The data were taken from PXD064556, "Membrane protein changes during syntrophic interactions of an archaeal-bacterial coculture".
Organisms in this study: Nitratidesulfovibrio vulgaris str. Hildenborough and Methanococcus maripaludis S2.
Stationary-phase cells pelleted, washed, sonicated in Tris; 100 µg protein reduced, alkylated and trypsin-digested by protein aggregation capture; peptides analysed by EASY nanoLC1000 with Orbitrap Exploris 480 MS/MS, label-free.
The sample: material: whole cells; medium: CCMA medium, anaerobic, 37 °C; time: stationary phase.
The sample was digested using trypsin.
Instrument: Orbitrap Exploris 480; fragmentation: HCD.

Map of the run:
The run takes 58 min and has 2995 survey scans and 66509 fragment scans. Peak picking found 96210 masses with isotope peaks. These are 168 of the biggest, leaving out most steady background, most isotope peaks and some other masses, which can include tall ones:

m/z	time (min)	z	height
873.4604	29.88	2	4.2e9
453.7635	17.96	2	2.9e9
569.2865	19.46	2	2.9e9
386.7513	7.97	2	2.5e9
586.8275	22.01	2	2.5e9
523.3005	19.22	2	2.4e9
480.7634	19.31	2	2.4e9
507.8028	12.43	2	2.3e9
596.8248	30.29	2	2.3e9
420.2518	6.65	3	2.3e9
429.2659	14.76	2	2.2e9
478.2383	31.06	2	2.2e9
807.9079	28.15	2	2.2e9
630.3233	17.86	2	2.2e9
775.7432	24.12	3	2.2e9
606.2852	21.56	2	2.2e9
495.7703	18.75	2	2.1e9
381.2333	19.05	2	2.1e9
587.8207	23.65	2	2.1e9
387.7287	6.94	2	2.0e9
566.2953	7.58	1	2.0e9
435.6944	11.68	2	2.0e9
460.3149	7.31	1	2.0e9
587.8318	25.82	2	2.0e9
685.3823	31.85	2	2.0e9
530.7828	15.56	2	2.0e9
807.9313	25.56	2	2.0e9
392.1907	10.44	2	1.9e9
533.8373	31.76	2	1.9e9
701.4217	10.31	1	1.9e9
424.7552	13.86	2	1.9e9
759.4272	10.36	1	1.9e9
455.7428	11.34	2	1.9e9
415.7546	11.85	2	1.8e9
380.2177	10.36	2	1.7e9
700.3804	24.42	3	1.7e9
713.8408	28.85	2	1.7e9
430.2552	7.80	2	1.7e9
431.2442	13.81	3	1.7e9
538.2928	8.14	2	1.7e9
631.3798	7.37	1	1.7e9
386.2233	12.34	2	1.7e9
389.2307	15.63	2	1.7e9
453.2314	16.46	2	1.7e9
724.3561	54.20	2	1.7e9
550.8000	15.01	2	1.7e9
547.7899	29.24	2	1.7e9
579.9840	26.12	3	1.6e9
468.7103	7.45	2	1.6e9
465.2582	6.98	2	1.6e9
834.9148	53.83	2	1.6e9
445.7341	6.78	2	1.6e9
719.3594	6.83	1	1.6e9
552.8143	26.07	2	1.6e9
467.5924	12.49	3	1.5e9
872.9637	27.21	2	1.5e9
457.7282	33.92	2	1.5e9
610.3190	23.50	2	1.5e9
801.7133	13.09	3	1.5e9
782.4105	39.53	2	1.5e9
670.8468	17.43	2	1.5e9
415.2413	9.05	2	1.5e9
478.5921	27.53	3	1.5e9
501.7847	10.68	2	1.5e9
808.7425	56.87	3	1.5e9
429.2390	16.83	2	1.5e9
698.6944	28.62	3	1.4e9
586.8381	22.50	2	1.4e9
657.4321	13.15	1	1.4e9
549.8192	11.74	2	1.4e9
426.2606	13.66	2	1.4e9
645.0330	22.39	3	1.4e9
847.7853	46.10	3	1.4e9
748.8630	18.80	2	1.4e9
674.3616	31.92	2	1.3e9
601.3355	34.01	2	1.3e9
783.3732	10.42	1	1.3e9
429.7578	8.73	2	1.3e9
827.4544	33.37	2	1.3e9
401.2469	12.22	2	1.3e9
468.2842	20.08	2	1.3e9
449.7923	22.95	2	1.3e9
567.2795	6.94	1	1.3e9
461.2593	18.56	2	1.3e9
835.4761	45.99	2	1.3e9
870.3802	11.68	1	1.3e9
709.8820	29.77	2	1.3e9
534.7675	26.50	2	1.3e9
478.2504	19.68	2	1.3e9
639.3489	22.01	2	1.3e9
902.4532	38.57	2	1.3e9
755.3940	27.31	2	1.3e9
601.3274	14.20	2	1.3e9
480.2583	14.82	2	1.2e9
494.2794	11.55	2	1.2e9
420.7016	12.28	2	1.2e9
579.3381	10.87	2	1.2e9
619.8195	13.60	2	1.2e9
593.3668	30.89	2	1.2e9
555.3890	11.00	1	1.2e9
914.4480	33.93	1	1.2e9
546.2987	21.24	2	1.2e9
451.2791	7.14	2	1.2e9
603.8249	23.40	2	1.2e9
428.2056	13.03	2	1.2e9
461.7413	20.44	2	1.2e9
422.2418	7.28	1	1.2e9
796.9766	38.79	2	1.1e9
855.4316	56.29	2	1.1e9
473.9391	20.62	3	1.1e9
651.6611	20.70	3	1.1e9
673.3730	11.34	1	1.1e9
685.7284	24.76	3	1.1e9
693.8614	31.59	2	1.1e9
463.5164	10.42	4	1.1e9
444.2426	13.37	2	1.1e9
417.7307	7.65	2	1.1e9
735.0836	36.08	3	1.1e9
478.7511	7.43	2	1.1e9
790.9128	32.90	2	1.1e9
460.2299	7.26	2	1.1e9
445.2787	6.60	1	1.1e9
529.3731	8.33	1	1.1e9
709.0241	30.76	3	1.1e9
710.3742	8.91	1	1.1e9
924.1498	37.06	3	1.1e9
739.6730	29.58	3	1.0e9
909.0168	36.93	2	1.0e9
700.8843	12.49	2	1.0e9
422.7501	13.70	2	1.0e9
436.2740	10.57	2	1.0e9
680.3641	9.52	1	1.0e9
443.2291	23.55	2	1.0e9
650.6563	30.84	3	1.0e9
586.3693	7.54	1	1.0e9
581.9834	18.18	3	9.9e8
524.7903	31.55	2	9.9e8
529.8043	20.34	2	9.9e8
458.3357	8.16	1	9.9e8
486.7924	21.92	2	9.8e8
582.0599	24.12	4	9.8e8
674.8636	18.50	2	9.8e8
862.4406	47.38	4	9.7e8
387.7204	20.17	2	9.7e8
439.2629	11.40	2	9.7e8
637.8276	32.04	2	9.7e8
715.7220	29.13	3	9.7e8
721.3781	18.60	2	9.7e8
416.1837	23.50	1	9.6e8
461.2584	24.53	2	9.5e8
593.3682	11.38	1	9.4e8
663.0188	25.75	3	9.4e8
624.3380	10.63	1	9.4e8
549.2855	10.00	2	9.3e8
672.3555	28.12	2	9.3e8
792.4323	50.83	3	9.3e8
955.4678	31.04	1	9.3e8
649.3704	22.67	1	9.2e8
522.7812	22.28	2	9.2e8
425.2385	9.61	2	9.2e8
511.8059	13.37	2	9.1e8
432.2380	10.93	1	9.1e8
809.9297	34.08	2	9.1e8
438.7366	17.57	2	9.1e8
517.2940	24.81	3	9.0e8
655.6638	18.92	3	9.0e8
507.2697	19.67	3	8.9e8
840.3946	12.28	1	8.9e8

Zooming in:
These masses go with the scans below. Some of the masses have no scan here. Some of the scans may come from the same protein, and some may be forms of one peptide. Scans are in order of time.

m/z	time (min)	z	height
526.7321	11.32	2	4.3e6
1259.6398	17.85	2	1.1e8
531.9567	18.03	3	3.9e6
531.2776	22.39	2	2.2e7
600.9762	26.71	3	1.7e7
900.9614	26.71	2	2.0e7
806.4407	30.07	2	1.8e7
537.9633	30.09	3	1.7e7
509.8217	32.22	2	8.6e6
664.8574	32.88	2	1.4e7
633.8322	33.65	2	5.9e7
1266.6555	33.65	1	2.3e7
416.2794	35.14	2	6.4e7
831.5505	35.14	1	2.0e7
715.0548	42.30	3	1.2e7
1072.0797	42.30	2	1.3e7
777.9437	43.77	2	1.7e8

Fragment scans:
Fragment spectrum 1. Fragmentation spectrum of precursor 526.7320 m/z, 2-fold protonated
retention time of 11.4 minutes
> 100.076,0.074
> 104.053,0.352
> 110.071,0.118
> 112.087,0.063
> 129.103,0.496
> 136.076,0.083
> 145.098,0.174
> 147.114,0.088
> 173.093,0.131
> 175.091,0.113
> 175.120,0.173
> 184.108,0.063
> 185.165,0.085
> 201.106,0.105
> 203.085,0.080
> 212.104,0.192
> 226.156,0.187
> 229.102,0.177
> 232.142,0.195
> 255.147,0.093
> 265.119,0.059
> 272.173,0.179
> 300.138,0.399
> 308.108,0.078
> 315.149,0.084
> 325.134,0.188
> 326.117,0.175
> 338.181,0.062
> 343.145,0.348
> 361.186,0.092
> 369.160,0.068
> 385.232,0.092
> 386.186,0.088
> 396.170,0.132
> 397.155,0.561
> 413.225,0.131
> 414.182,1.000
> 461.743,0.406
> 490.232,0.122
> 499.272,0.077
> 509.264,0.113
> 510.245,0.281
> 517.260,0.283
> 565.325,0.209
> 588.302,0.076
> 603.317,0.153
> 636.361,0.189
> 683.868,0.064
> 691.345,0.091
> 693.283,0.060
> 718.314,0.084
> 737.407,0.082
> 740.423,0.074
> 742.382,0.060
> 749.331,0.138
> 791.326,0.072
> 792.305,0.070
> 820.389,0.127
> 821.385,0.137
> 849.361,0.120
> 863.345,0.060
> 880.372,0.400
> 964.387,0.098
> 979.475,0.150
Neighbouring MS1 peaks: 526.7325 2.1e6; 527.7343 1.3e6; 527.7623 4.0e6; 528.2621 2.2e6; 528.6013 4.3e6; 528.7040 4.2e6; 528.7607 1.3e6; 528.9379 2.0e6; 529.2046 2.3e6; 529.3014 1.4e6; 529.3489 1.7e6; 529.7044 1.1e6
Assignment: ATMEREMNA [0.65]
Protein: Nucleoid-associated protein DVU_3199 (DVU_3199, Q725L4, Nitratidesulfovibrio vulgaris), if the peptide is right
Assignments:
ion	m/z
Imm-M	104.053
Imm-R-NH3	112.087
a2	145.098
b2	173.093
b6	718.314
y6	749.331
b7	849.361
y7-NH3	863.345
y7	880.372
y8-NH3	964.387

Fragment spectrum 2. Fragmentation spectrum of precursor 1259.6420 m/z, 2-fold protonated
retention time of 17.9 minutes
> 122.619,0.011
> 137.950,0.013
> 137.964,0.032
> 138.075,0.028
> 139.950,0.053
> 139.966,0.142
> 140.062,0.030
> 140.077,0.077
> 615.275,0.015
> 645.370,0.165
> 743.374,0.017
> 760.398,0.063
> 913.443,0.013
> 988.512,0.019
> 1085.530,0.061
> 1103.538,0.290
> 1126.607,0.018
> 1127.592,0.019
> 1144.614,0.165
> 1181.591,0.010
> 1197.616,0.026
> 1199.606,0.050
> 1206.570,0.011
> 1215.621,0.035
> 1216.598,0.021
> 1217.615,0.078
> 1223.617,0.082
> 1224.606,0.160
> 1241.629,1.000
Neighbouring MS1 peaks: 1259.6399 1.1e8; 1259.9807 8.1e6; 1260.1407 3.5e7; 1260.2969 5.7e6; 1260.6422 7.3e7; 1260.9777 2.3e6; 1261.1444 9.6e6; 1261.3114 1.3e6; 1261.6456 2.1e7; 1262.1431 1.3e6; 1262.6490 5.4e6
Assignment: none found

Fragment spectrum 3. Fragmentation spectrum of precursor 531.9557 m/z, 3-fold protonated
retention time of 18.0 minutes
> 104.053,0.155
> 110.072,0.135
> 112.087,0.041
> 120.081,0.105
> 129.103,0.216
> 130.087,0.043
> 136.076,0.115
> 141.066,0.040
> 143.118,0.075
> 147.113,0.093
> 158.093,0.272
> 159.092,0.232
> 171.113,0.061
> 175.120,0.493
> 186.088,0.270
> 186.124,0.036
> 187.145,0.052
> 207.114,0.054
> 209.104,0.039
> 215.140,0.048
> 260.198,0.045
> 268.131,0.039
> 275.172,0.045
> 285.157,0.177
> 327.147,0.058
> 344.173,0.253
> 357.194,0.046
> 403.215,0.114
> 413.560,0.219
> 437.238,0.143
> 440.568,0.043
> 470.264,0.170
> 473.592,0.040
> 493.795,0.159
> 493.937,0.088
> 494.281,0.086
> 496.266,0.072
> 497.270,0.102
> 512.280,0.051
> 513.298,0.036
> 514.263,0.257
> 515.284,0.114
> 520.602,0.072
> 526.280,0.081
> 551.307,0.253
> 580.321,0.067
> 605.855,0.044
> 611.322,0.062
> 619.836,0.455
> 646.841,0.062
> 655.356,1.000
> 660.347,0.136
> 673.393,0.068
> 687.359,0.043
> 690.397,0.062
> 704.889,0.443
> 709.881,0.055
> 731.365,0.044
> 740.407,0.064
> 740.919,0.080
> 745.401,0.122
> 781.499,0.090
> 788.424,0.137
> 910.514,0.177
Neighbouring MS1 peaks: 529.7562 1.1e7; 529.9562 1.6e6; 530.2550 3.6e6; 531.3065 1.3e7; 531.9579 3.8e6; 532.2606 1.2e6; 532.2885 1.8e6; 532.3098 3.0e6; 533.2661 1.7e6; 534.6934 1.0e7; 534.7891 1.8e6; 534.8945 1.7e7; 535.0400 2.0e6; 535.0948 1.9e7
Assignment: NAVAHDEASLAALRR [0.99]
Protein: Putative ABC transporter ATP-binding protein DVU_1056 (DVU_1056, Q72D73, Nitratidesulfovibrio vulgaris)
Assignments:
ion	m/z
Imm-H	110.072
Imm-R-NH3	112.087
internal AV-CO	143.118
a2	158.093
internal AV	171.113
y1	175.120
b2	186.088
internal AH	209.104
b3-NH3	268.131
b3	285.157
y12(3+)	437.238
y13(3+)	470.264
y9(2+)	493.795
p-NH3(3+)	526.280
y10(2+)	551.307
y11-NH3(2+)	611.322
y11(2+)	619.836
y12-NH3(2+)	646.841
y12(2+)	655.356
y13(2+)	704.889
y14(2+)	740.407

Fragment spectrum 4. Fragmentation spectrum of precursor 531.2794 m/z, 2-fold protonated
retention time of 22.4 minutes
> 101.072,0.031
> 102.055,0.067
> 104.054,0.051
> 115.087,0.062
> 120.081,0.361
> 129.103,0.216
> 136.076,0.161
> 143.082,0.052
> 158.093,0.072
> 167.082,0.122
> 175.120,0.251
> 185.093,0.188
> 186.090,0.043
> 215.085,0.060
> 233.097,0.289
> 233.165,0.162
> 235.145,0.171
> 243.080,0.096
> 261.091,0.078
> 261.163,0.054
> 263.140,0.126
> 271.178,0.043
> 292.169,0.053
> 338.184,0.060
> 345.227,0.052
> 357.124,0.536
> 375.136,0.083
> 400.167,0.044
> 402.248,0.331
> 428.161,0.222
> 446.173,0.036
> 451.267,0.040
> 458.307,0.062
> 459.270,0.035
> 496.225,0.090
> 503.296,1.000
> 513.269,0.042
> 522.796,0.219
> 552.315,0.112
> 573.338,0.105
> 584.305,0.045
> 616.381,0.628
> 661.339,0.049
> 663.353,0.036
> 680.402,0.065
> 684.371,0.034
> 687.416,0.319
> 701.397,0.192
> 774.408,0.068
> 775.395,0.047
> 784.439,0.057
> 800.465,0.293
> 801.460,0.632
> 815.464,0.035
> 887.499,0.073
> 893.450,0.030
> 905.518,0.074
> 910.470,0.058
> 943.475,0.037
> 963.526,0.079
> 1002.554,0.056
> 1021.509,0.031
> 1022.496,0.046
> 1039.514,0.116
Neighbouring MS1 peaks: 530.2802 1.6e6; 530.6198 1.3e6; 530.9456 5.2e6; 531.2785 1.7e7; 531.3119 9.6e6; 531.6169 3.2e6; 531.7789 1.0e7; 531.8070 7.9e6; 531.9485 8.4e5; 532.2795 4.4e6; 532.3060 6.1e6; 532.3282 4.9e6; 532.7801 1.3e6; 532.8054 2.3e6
Assignment: EMNALTGGLR [0.99]
Protein: Nucleoid-associated protein DVU_3199 (DVU_3199, Q725L4, Nitratidesulfovibrio vulgaris)
Assignments:
ion	m/z
a1	102.055
Imm-M	104.054
y1-NH3	158.093
y1	175.120
internal NA	186.090
a2	233.097
b2-H2O	243.080
b2	261.091
y2-NH3	271.178
y3	345.227
b3-H2O	357.124
b3	375.136
y4	402.248
b4-H2O	428.161
b4	446.173
y5	503.296
y6	616.381
y7	687.416
y8-NH3	784.439
y8	801.460

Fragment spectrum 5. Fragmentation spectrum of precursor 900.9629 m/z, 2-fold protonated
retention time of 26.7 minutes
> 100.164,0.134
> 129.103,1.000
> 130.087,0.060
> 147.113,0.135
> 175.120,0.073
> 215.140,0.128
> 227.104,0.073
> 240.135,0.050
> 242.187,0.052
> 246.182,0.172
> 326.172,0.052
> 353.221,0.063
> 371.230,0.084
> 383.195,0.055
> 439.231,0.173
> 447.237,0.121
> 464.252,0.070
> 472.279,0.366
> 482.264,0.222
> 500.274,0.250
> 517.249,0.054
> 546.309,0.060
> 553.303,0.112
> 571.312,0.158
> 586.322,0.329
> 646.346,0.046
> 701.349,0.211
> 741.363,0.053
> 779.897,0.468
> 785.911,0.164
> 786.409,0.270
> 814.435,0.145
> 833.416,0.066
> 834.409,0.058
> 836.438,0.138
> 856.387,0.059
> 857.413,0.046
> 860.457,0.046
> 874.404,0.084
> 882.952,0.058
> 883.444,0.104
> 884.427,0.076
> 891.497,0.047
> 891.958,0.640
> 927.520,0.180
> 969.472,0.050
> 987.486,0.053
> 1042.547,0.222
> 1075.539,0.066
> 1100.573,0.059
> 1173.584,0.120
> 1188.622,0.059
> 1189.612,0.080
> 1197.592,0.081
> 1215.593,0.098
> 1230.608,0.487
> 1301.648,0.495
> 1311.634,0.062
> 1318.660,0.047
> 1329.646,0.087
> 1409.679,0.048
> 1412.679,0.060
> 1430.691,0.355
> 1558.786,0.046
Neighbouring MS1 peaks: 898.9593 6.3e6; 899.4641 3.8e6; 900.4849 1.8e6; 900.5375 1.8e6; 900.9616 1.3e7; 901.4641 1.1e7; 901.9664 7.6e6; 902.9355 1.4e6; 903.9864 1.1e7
Assignment: ELKEAGMDLIDNPEVK [0.99]
Protein: TATA-box-binding protein (tbp, Q6M0L3, Methanococcus maripaludis)
Assignments:
ion	m/z
y1-H2O	129.103
y1-NH3	130.087
y1	147.113
a2	215.140
internal PE	227.104
internal LK	242.187
y2	246.182
internal PEV	326.172
b3-H2O	353.221
b3	371.230
y4	472.279
b4-H2O	482.264
b4	500.274
b5-H2O	553.303
b5	571.312
y5	586.322
y6	701.349
b7-H2O	741.363
y14(2+)	779.897
y7	814.435
y15(2+)	836.438
b8-H2O	856.387
b8	874.404
p-H2O(2+)	891.958
y8	927.520
b9-H2O	969.472
b9	987.486
y9	1042.547
b10	1100.573
y10	1173.584
b11-H2O	1197.592
b11	1215.593
y11	1230.608
y12	1301.648
b12-H2O	1311.634
b12	1329.646
b13-NH3	1409.679
y13-H2O	1412.679
y13	1430.691
y14	1558.786

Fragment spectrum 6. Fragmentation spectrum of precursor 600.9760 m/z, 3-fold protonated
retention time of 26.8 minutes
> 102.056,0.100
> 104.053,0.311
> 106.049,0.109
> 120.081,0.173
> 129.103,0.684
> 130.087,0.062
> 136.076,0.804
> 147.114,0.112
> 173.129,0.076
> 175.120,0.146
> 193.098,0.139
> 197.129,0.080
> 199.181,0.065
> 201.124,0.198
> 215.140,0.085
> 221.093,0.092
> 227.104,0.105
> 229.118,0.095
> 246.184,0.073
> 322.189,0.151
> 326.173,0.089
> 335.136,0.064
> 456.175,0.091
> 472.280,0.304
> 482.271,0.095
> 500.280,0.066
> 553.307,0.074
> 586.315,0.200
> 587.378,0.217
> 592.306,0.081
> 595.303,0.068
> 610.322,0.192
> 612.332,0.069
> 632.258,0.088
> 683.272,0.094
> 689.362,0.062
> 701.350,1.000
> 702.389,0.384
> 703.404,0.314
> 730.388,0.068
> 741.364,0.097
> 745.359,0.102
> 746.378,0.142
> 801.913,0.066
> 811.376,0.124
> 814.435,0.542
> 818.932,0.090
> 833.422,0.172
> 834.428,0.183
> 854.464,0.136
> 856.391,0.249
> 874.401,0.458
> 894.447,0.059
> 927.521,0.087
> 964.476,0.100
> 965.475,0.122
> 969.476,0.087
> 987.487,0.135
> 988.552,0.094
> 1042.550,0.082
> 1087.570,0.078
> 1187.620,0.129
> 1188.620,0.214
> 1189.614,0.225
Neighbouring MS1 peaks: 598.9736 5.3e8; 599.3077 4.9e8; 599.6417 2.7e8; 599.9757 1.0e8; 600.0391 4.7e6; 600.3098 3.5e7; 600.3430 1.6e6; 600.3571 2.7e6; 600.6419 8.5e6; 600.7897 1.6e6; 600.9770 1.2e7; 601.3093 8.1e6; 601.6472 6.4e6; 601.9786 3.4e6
Same neutral mass as scan 5, in a different charge state and at about the same time. Shared peaks include scan 5's y1, y2, y4, y5, y6, y7, y8 and y9.
Assignment: ELKEAGMDLIDNPEVK [0.99]
Protein: TATA-box-binding protein (tbp, Q6M0L3, Methanococcus maripaludis)
Assignments:
ion	m/z
a1	102.056
Imm-M	104.053
y1-H2O	129.103
y1-NH3	130.087
y1	147.114
a2	215.140
y2	246.184
internal PEV	326.173
internal DNPE	456.175
y4	472.280
b4-H2O	482.271
b4	500.280
b5-H2O	553.307
y5	586.315
p-NH3(3+)	595.303
b6-H2O	610.322
y6	701.350
b7-H2O	741.364
y7	814.435
b8-H2O	856.391
b8	874.401
y8	927.521
b9-H2O	969.476
b9	987.487
y9	1042.550

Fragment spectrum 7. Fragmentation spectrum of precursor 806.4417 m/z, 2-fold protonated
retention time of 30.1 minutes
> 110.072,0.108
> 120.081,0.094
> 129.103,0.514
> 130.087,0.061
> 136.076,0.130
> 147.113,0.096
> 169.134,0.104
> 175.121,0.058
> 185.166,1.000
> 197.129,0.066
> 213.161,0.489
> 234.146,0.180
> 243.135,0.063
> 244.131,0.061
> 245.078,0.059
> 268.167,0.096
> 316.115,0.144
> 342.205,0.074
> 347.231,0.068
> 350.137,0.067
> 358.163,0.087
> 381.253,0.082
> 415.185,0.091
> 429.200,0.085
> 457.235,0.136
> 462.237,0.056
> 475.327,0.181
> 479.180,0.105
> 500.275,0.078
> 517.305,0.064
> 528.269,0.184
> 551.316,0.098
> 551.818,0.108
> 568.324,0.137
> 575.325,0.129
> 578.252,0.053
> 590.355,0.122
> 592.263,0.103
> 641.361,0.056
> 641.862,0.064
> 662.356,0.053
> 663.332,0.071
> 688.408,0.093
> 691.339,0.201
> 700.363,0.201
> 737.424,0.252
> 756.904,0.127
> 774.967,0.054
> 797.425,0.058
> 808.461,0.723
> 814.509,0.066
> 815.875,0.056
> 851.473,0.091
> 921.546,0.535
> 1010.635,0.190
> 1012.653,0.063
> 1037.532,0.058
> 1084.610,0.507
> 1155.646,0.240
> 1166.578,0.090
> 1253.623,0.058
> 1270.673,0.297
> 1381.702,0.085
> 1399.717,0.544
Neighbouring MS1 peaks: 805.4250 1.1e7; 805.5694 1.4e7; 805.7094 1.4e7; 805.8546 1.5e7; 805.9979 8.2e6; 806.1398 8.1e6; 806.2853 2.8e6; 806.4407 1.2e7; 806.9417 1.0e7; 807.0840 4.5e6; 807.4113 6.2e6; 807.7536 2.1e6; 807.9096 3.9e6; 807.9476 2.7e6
Assignment: VIEDAYIAFDKISK [0.99]
Protein: TATA-box-binding protein (tbp, Q6M0L3, Methanococcus maripaludis)
Assignments:
ion	m/z
Imm-F	120.081
y1-H2O	129.103
y1-NH3	130.087
Imm-Y	136.076
y1	147.113
a2	185.166
b2	213.161
y2	234.146
internal IE	243.135
internal DK	244.131
internal ED	245.078
internal EDA	316.115
b3	342.205
y3	347.231
internal DAY	350.137
internal IED	358.163
internal IEDA	429.200
b4	457.235
internal AFDK	462.237
y4	475.327
internal EDAY	479.180
a5	500.275
b5	528.269
y5	590.355
b6	691.339
y12(2+)	700.363
y6	737.424
y13(2+)	756.904
y7	808.461
y8	921.546
y9	1084.610
y10	1155.646
y11	1270.673
y12-H2O	1381.702
y12	1399.717

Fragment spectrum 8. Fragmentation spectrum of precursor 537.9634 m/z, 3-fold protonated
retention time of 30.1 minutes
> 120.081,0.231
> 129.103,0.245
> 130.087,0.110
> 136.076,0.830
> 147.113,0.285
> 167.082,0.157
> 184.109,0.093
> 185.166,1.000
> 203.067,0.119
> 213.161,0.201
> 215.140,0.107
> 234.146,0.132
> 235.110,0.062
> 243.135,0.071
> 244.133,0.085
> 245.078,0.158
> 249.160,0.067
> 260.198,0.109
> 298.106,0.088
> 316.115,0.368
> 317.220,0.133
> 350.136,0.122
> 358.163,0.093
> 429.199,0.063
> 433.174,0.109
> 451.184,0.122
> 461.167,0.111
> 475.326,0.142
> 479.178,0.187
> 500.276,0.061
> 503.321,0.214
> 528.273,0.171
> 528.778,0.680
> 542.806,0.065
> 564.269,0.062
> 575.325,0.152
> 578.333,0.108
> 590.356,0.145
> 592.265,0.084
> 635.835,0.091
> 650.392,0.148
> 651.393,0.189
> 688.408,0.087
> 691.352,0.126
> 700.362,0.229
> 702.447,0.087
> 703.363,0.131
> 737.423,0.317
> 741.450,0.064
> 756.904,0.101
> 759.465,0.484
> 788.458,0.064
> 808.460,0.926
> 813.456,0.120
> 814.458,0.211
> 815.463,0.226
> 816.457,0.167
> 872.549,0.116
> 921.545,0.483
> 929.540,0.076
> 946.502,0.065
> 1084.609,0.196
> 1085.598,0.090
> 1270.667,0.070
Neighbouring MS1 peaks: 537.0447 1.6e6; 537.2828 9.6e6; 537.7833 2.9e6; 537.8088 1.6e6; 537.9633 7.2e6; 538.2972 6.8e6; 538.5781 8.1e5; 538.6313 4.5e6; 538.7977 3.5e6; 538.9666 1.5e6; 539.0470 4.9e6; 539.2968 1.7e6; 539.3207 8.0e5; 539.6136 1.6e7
The same neutral mass as scan 7, at another charge and at about the same time. Shared peaks include that scan's y5, y6, y7, y8, y9, y11, y12(2+) and y13(2+).
Assignment: VIEDAYIAFDKISK [0.99]
Protein: TATA-box-binding protein (tbp, Q6M0L3, Methanococcus maripaludis)
Assignments:
ion	m/z
Imm-F	120.081
y1-H2O	129.103
y1-NH3	130.087
Imm-Y	136.076
y1	147.113
a2	185.166
b2	213.161
internal IE-CO	215.140
y2	234.146
internal AY	235.110
internal IE	243.135
internal DK	244.133
internal ED	245.078
internal EDA-H2O	298.106
internal EDA	316.115
internal DAY	350.136
internal IED	358.163
internal IEDA	429.199
y4	475.326
internal EDAY	479.178
a5	500.276
b5	528.273
y9(2+)	542.806
y5	590.356
y11(2+)	635.835
y12-H2O(2+)	691.352
y12(2+)	700.362
y6	737.423
y13(2+)	756.904
y7	808.460
y8	921.545
y9	1084.609
y11	1270.667
Likely interfering peptide: QMYFSVGLK [z=2] - y2 260.198, y3 317.220, y5 503.321, y6 650.392, y7 813.456

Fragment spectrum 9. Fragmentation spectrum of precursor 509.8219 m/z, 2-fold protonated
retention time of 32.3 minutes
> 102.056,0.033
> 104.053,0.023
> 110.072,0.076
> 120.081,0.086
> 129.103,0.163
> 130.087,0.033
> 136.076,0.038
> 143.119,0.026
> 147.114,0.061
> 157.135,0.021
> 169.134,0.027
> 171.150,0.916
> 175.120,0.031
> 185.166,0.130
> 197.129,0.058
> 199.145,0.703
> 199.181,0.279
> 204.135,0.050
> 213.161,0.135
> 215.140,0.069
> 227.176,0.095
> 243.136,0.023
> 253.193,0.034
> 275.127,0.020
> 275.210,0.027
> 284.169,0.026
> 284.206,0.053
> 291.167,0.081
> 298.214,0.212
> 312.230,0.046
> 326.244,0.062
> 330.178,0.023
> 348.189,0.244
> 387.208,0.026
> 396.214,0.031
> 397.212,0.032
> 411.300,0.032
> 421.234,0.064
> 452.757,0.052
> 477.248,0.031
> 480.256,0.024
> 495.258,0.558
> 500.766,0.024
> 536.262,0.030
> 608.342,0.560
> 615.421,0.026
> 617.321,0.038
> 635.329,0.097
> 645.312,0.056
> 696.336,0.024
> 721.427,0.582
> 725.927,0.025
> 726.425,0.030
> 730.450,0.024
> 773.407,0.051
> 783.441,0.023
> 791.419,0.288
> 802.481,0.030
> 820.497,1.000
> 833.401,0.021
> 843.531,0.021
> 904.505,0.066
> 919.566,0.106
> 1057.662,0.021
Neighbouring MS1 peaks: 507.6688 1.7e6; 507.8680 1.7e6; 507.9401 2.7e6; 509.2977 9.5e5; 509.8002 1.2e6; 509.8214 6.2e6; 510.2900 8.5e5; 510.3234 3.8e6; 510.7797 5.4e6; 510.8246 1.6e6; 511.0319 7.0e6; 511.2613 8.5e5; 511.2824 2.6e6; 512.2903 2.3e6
Assignment: VVVLIFGSGK [0.99]
Protein: TATA-box-binding protein (tbp, Q6M0L3, Methanococcus maripaludis)
Assignments:
ion	m/z
Imm-F	120.081
y1-H2O	129.103
y1-NH3	130.087
y1	147.114
a2	171.150
internal VL-CO	185.166
b2	199.145
internal LI-CO	199.181
y2	204.135
internal VL	213.161
internal LI	227.176
y3	291.167
b3	298.214
internal VVL	312.230
internal VLI	326.244
y4-H2O	330.178
y4	348.189
b4	411.300
y5-H2O	477.248
y5	495.258
y6	608.342
y7	721.427
y8-H2O	802.481
y8	820.497
y9	919.566

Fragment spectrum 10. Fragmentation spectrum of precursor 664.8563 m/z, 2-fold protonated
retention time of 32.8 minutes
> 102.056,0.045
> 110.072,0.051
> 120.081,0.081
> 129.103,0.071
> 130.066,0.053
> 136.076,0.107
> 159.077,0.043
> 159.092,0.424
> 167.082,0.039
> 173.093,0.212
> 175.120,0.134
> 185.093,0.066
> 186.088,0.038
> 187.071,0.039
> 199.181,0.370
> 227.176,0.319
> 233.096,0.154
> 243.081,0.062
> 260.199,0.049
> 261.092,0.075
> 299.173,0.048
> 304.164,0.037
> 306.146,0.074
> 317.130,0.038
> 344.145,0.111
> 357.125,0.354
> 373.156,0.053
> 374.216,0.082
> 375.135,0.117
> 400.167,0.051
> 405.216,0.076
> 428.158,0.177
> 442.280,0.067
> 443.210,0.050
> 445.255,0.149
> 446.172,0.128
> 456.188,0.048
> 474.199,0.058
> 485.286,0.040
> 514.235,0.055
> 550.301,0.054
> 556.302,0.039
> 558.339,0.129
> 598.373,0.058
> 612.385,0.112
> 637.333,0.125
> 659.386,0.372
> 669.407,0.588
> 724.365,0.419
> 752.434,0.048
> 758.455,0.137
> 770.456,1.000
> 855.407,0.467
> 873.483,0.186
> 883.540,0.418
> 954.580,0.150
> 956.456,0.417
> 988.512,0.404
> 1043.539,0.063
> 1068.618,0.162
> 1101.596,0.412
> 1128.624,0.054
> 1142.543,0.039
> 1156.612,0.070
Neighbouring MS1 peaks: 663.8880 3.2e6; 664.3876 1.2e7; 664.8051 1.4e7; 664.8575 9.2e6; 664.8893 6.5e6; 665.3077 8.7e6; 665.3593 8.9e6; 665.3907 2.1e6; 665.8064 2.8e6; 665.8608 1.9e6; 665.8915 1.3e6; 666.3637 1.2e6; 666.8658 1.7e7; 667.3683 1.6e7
Against scan 4, the neutral mass is about 267.15 Da heavier. The peaks in common include that scan's b2, b3 and b4. Shifted by that mass: that scan's y1 to 442.280 (y4 here), y3 to 612.385 (y6 here), y4 to 669.407 (y7 here), y5 to 770.456 (y8 here), y6 to 883.540 (y9 here).
Assignment: EMNALTGGLRLPG [0.99]
Protein: Nucleoid-associated protein DVU_3199 (DVU_3199, Q725L4, Nitratidesulfovibrio vulgaris)
Assignments:
ion	m/z
a1	102.056
y2	173.093
a2	233.096
b2-H2O	243.081
b2	261.092
internal NAL	299.173
internal MNA	317.130
b3-H2O	357.125
b3	375.135
b4-H2O	428.158
y4	442.280
b4	446.172
y6	612.385
y7	669.407
y8	770.456
y9	883.540
y10	954.580
b10	1043.539
y11	1068.618
a11	1128.624
b11	1156.612

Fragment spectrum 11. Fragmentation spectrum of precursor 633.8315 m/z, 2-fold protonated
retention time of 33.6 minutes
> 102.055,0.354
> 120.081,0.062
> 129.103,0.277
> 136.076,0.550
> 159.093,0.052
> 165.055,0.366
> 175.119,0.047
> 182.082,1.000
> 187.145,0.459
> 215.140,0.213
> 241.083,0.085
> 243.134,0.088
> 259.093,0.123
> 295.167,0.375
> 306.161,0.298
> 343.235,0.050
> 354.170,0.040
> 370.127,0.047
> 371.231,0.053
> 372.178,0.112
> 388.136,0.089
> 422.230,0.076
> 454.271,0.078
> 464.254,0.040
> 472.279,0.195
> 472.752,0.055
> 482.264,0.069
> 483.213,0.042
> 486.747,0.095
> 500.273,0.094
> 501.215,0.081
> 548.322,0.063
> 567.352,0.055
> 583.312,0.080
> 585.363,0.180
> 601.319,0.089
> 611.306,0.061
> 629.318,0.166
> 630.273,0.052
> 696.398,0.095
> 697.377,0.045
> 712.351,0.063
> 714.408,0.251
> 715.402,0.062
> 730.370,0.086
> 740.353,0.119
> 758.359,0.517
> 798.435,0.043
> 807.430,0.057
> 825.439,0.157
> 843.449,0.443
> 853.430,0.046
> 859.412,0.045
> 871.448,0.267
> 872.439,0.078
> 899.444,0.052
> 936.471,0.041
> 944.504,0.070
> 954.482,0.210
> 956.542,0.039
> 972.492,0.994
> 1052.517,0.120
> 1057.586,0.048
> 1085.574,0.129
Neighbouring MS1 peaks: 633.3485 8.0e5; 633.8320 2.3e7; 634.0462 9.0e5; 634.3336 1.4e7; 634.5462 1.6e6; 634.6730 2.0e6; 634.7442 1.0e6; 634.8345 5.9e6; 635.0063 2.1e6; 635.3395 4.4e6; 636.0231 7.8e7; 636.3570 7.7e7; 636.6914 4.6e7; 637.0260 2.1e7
Assignment: TLKELEEELY [0.99]
Protein: TATA-box-binding protein (tbp, Q6M0L3, Methanococcus maripaludis)
Assignments:
ion	m/z
Imm-E	102.055
Imm-Y	136.076
y1	182.082
a2	187.145
b2	215.140
internal EE-H2O	241.083
internal EL	243.134
internal EE	259.093
y2	295.167
b3	343.235
internal ELE-H2O	354.170
internal EEE-H2O	370.127
internal LKE	371.231
internal ELE	372.178
internal EEE	388.136
b7(2+)	422.230
b4-H2O	454.271
b4	472.279
b8(2+)	486.747
internal KELE	500.273
b5-H2O	567.352
b5	585.363
b6-H2O	696.398
b6-NH3	697.377
b6	714.408
b7-H2O	825.439
b7	843.449
b8-H2O	954.482
b8	972.492
y8	1052.517
a9	1057.586
b9	1085.574

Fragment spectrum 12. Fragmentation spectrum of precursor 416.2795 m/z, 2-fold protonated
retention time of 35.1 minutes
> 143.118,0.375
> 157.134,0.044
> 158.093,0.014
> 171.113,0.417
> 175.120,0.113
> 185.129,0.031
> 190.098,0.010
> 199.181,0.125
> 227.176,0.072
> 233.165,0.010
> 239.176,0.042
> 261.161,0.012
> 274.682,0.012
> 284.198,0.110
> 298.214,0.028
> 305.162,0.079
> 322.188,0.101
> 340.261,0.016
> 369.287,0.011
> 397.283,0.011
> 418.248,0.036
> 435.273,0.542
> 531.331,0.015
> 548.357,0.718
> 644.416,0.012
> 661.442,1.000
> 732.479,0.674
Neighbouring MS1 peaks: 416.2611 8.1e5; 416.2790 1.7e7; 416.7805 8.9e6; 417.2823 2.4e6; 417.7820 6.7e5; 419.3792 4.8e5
Assignment: VALLIFR [0.99]
Protein: TATA-box-binding protein (tbp, Q6M0L3, Methanococcus maripaludis)
Assignments:
ion	m/z
a2	143.118
internal AL-CO	157.134
y1-NH3	158.093
b2	171.113
y1	175.120
internal AL	185.129
internal LL-CO	199.181
internal LL	227.176
internal IF-CO	233.165
internal IF	261.161
y4(2+)	274.682
b3	284.198
internal ALL	298.214
y2-NH3	305.162
y2	322.188
internal LLI	340.261
a4	369.287
b4	397.283
y3-NH3	418.248
y3	435.273
y4-NH3	531.331
y4	548.357
y5-NH3	644.416
y5	661.442
y6	732.479

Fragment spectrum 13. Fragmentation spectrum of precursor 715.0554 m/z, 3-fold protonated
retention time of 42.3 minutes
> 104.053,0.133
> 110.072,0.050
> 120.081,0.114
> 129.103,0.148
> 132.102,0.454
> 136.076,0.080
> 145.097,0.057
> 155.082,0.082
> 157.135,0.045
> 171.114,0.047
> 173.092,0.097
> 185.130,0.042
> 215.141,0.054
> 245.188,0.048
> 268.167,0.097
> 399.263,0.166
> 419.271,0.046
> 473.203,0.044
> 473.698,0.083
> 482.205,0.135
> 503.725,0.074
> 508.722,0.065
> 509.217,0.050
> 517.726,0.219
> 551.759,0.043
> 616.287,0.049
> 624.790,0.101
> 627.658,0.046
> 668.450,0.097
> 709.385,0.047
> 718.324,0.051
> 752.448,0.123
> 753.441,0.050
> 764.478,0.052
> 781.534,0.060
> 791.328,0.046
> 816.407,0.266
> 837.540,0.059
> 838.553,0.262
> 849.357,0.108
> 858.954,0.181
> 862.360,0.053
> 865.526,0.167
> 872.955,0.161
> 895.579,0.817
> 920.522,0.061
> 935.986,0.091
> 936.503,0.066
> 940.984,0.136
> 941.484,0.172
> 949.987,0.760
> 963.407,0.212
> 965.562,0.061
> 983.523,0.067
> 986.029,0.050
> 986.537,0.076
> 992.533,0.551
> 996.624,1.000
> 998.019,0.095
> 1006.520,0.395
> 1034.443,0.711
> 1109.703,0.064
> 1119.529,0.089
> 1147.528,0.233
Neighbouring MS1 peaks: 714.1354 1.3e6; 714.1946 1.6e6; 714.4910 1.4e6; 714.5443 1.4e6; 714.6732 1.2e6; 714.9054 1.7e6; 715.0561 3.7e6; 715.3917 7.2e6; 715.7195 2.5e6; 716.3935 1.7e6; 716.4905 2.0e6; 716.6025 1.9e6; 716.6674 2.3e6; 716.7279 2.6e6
Assignment: ATMEREMNALTGGLRLPGII [0.99]
Protein: Nucleoid-associated protein DVU_3199 (DVU_3199, Q725L4, Nitratidesulfovibrio vulgaris)
Assignments:
ion	m/z
Imm-M	104.053
y1	132.102
a2	145.097
b2-H2O	155.082
internal AL-CO	157.135
internal GL	171.114
b2	173.092
internal AL	185.130
internal LT	215.141
y2	245.188
internal LPG	268.167
y4	399.263
b8-H2O(2+)	473.203
b8-NH3(2+)	473.698
b8(2+)	482.205
b9-H2O(2+)	508.722
b9-NH3(2+)	509.217
b9(2+)	517.726
b11-NH3(2+)	616.287
b11(2+)	624.790
y6	668.450
p-NH3(3+)	709.385
b6	718.324
y7	781.534
b15(2+)	816.407
y8	838.553
b7	849.357
b16(2+)	872.955
y9	895.579
y17(2+)	920.522
b18-H2O(2+)	940.984
b18-NH3(2+)	941.484
b18(2+)	949.987
b8	963.407
y18(2+)	986.029
y18(2+) M+1	986.537
y10	996.624
b19-NH3(2+)	998.019
b19(2+)	1006.520
b9	1034.443
y11	1109.703
a10	1119.529
b10	1147.528

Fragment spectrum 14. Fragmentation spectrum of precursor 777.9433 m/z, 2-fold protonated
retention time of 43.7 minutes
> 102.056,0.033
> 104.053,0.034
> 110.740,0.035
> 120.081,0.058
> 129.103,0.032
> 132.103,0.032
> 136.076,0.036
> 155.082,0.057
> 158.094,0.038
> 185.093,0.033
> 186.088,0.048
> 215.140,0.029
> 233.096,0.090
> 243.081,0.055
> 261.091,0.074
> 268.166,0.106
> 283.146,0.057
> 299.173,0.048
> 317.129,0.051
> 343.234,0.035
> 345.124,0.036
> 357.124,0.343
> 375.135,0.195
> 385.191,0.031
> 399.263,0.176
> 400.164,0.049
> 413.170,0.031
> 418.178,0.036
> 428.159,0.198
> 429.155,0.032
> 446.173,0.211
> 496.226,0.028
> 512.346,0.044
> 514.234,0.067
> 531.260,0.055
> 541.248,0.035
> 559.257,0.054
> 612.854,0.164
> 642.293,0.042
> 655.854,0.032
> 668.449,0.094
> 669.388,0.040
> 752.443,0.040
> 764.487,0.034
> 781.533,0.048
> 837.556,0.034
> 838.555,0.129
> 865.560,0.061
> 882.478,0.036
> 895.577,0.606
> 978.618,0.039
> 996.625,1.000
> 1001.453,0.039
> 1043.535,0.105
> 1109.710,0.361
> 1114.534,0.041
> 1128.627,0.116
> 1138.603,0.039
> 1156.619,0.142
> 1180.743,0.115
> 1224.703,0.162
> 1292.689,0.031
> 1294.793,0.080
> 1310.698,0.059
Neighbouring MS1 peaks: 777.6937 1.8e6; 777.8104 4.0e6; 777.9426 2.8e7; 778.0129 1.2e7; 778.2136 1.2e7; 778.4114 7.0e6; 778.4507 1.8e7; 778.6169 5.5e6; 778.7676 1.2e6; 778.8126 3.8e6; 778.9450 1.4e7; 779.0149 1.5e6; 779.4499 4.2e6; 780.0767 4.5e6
Compared with scan 10, this peptide measures about 226.17 Da heavier. Recurring here: that scan's b2, b3, b4, b10 and b11. Moved by the same mass: that scan's y2 to 399.263 (y4 here), y4 to 668.449 (y6 here), y6 to 838.555 (y8 here), y7 to 895.577 (y9 here), y8 to 996.625 (y10 here).
Assignment: EMNALTGGLRLPGII [0.99]
Protein: Nucleoid-associated protein DVU_3199 (DVU_3199, Q725L4, Nitratidesulfovibrio vulgaris)
Assignments:
ion	m/z
a1	102.056
Imm-M	104.053
y1	132.103
internal PG	155.082
internal NA-CO	158.094
internal NA	186.088
internal LT	215.140
a2	233.096
b2-H2O	243.081
b2	261.091
internal LPG	268.166
internal NAL	299.173
internal MNA	317.129
b3-H2O	357.124
b3	375.135
y4	399.263
a4	418.178
b4-H2O	428.159
b4	446.173
y5	512.346
a5	531.260
b5-H2O	541.248
b5	559.257
b6-H2O	642.293
b13(2+)	655.854
y6	668.449
y7	781.533
y8	838.555
y9	895.577
y10-H2O	978.618
y10	996.625
b10	1043.535
y11	1109.710
a11	1128.627
b11-H2O	1138.603
b11	1156.619
y12	1180.743
b13-H2O	1292.689
y13	1294.793
b13	1310.698

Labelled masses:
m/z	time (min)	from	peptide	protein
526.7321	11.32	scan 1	ATMEREMNA (uncertain)	Nucleoid-associated protein DVU_3199 (Q725L4), if the peptide is right
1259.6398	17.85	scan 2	unknown	-
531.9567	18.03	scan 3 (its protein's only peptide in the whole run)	NAVAHDEASLAALRR	DVU_1056 (rests on one peptide)
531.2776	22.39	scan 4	EMNALTGGLR	Nucleoid-associated protein DVU_3199 (Q725L4)
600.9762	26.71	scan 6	ELKEAGMDLIDNPEVK	tbp
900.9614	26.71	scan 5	ELKEAGMDLIDNPEVK	tbp
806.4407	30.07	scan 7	VIEDAYIAFDKISK	tbp
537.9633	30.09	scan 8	VIEDAYIAFDKISK	tbp
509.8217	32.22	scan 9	VVVLIFGSGK	tbp
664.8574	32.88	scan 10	EMNALTGGLRLPG	Nucleoid-associated protein DVU_3199 (Q725L4)
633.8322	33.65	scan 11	TLKELEEELY	tbp
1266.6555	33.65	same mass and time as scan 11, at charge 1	TLKELEEELY	tbp
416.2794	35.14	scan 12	VALLIFR	tbp
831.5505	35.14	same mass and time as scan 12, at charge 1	VALLIFR	tbp
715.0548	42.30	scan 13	ATMEREMNALTGGLRLPGII	Nucleoid-associated protein DVU_3199 (Q725L4)
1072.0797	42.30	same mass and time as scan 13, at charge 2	ATMEREMNALTGGLRLPGII	Nucleoid-associated protein DVU_3199 (Q725L4)
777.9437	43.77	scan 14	EMNALTGGLRLPGII	Nucleoid-associated protein DVU_3199 (Q725L4)

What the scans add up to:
- Scans 4, 10, 13 and 14: 4 peptides of Nucleoid-associated protein DVU_3199 (DVU_3199, Q725L4, Nitratidesulfovibrio vulgaris). These scans cover residues 84-103 of its 103 residues. Scan 1 may belong here too.
- Scans 5, 6, 7, 8, 9, 11 and 12: 5 peptides of TATA-box-binding protein (tbp, Q6M0L3, Methanococcus maripaludis). These scans cover residues 51-57, 82-97, 141-150 and 158-181 of its 181 residues.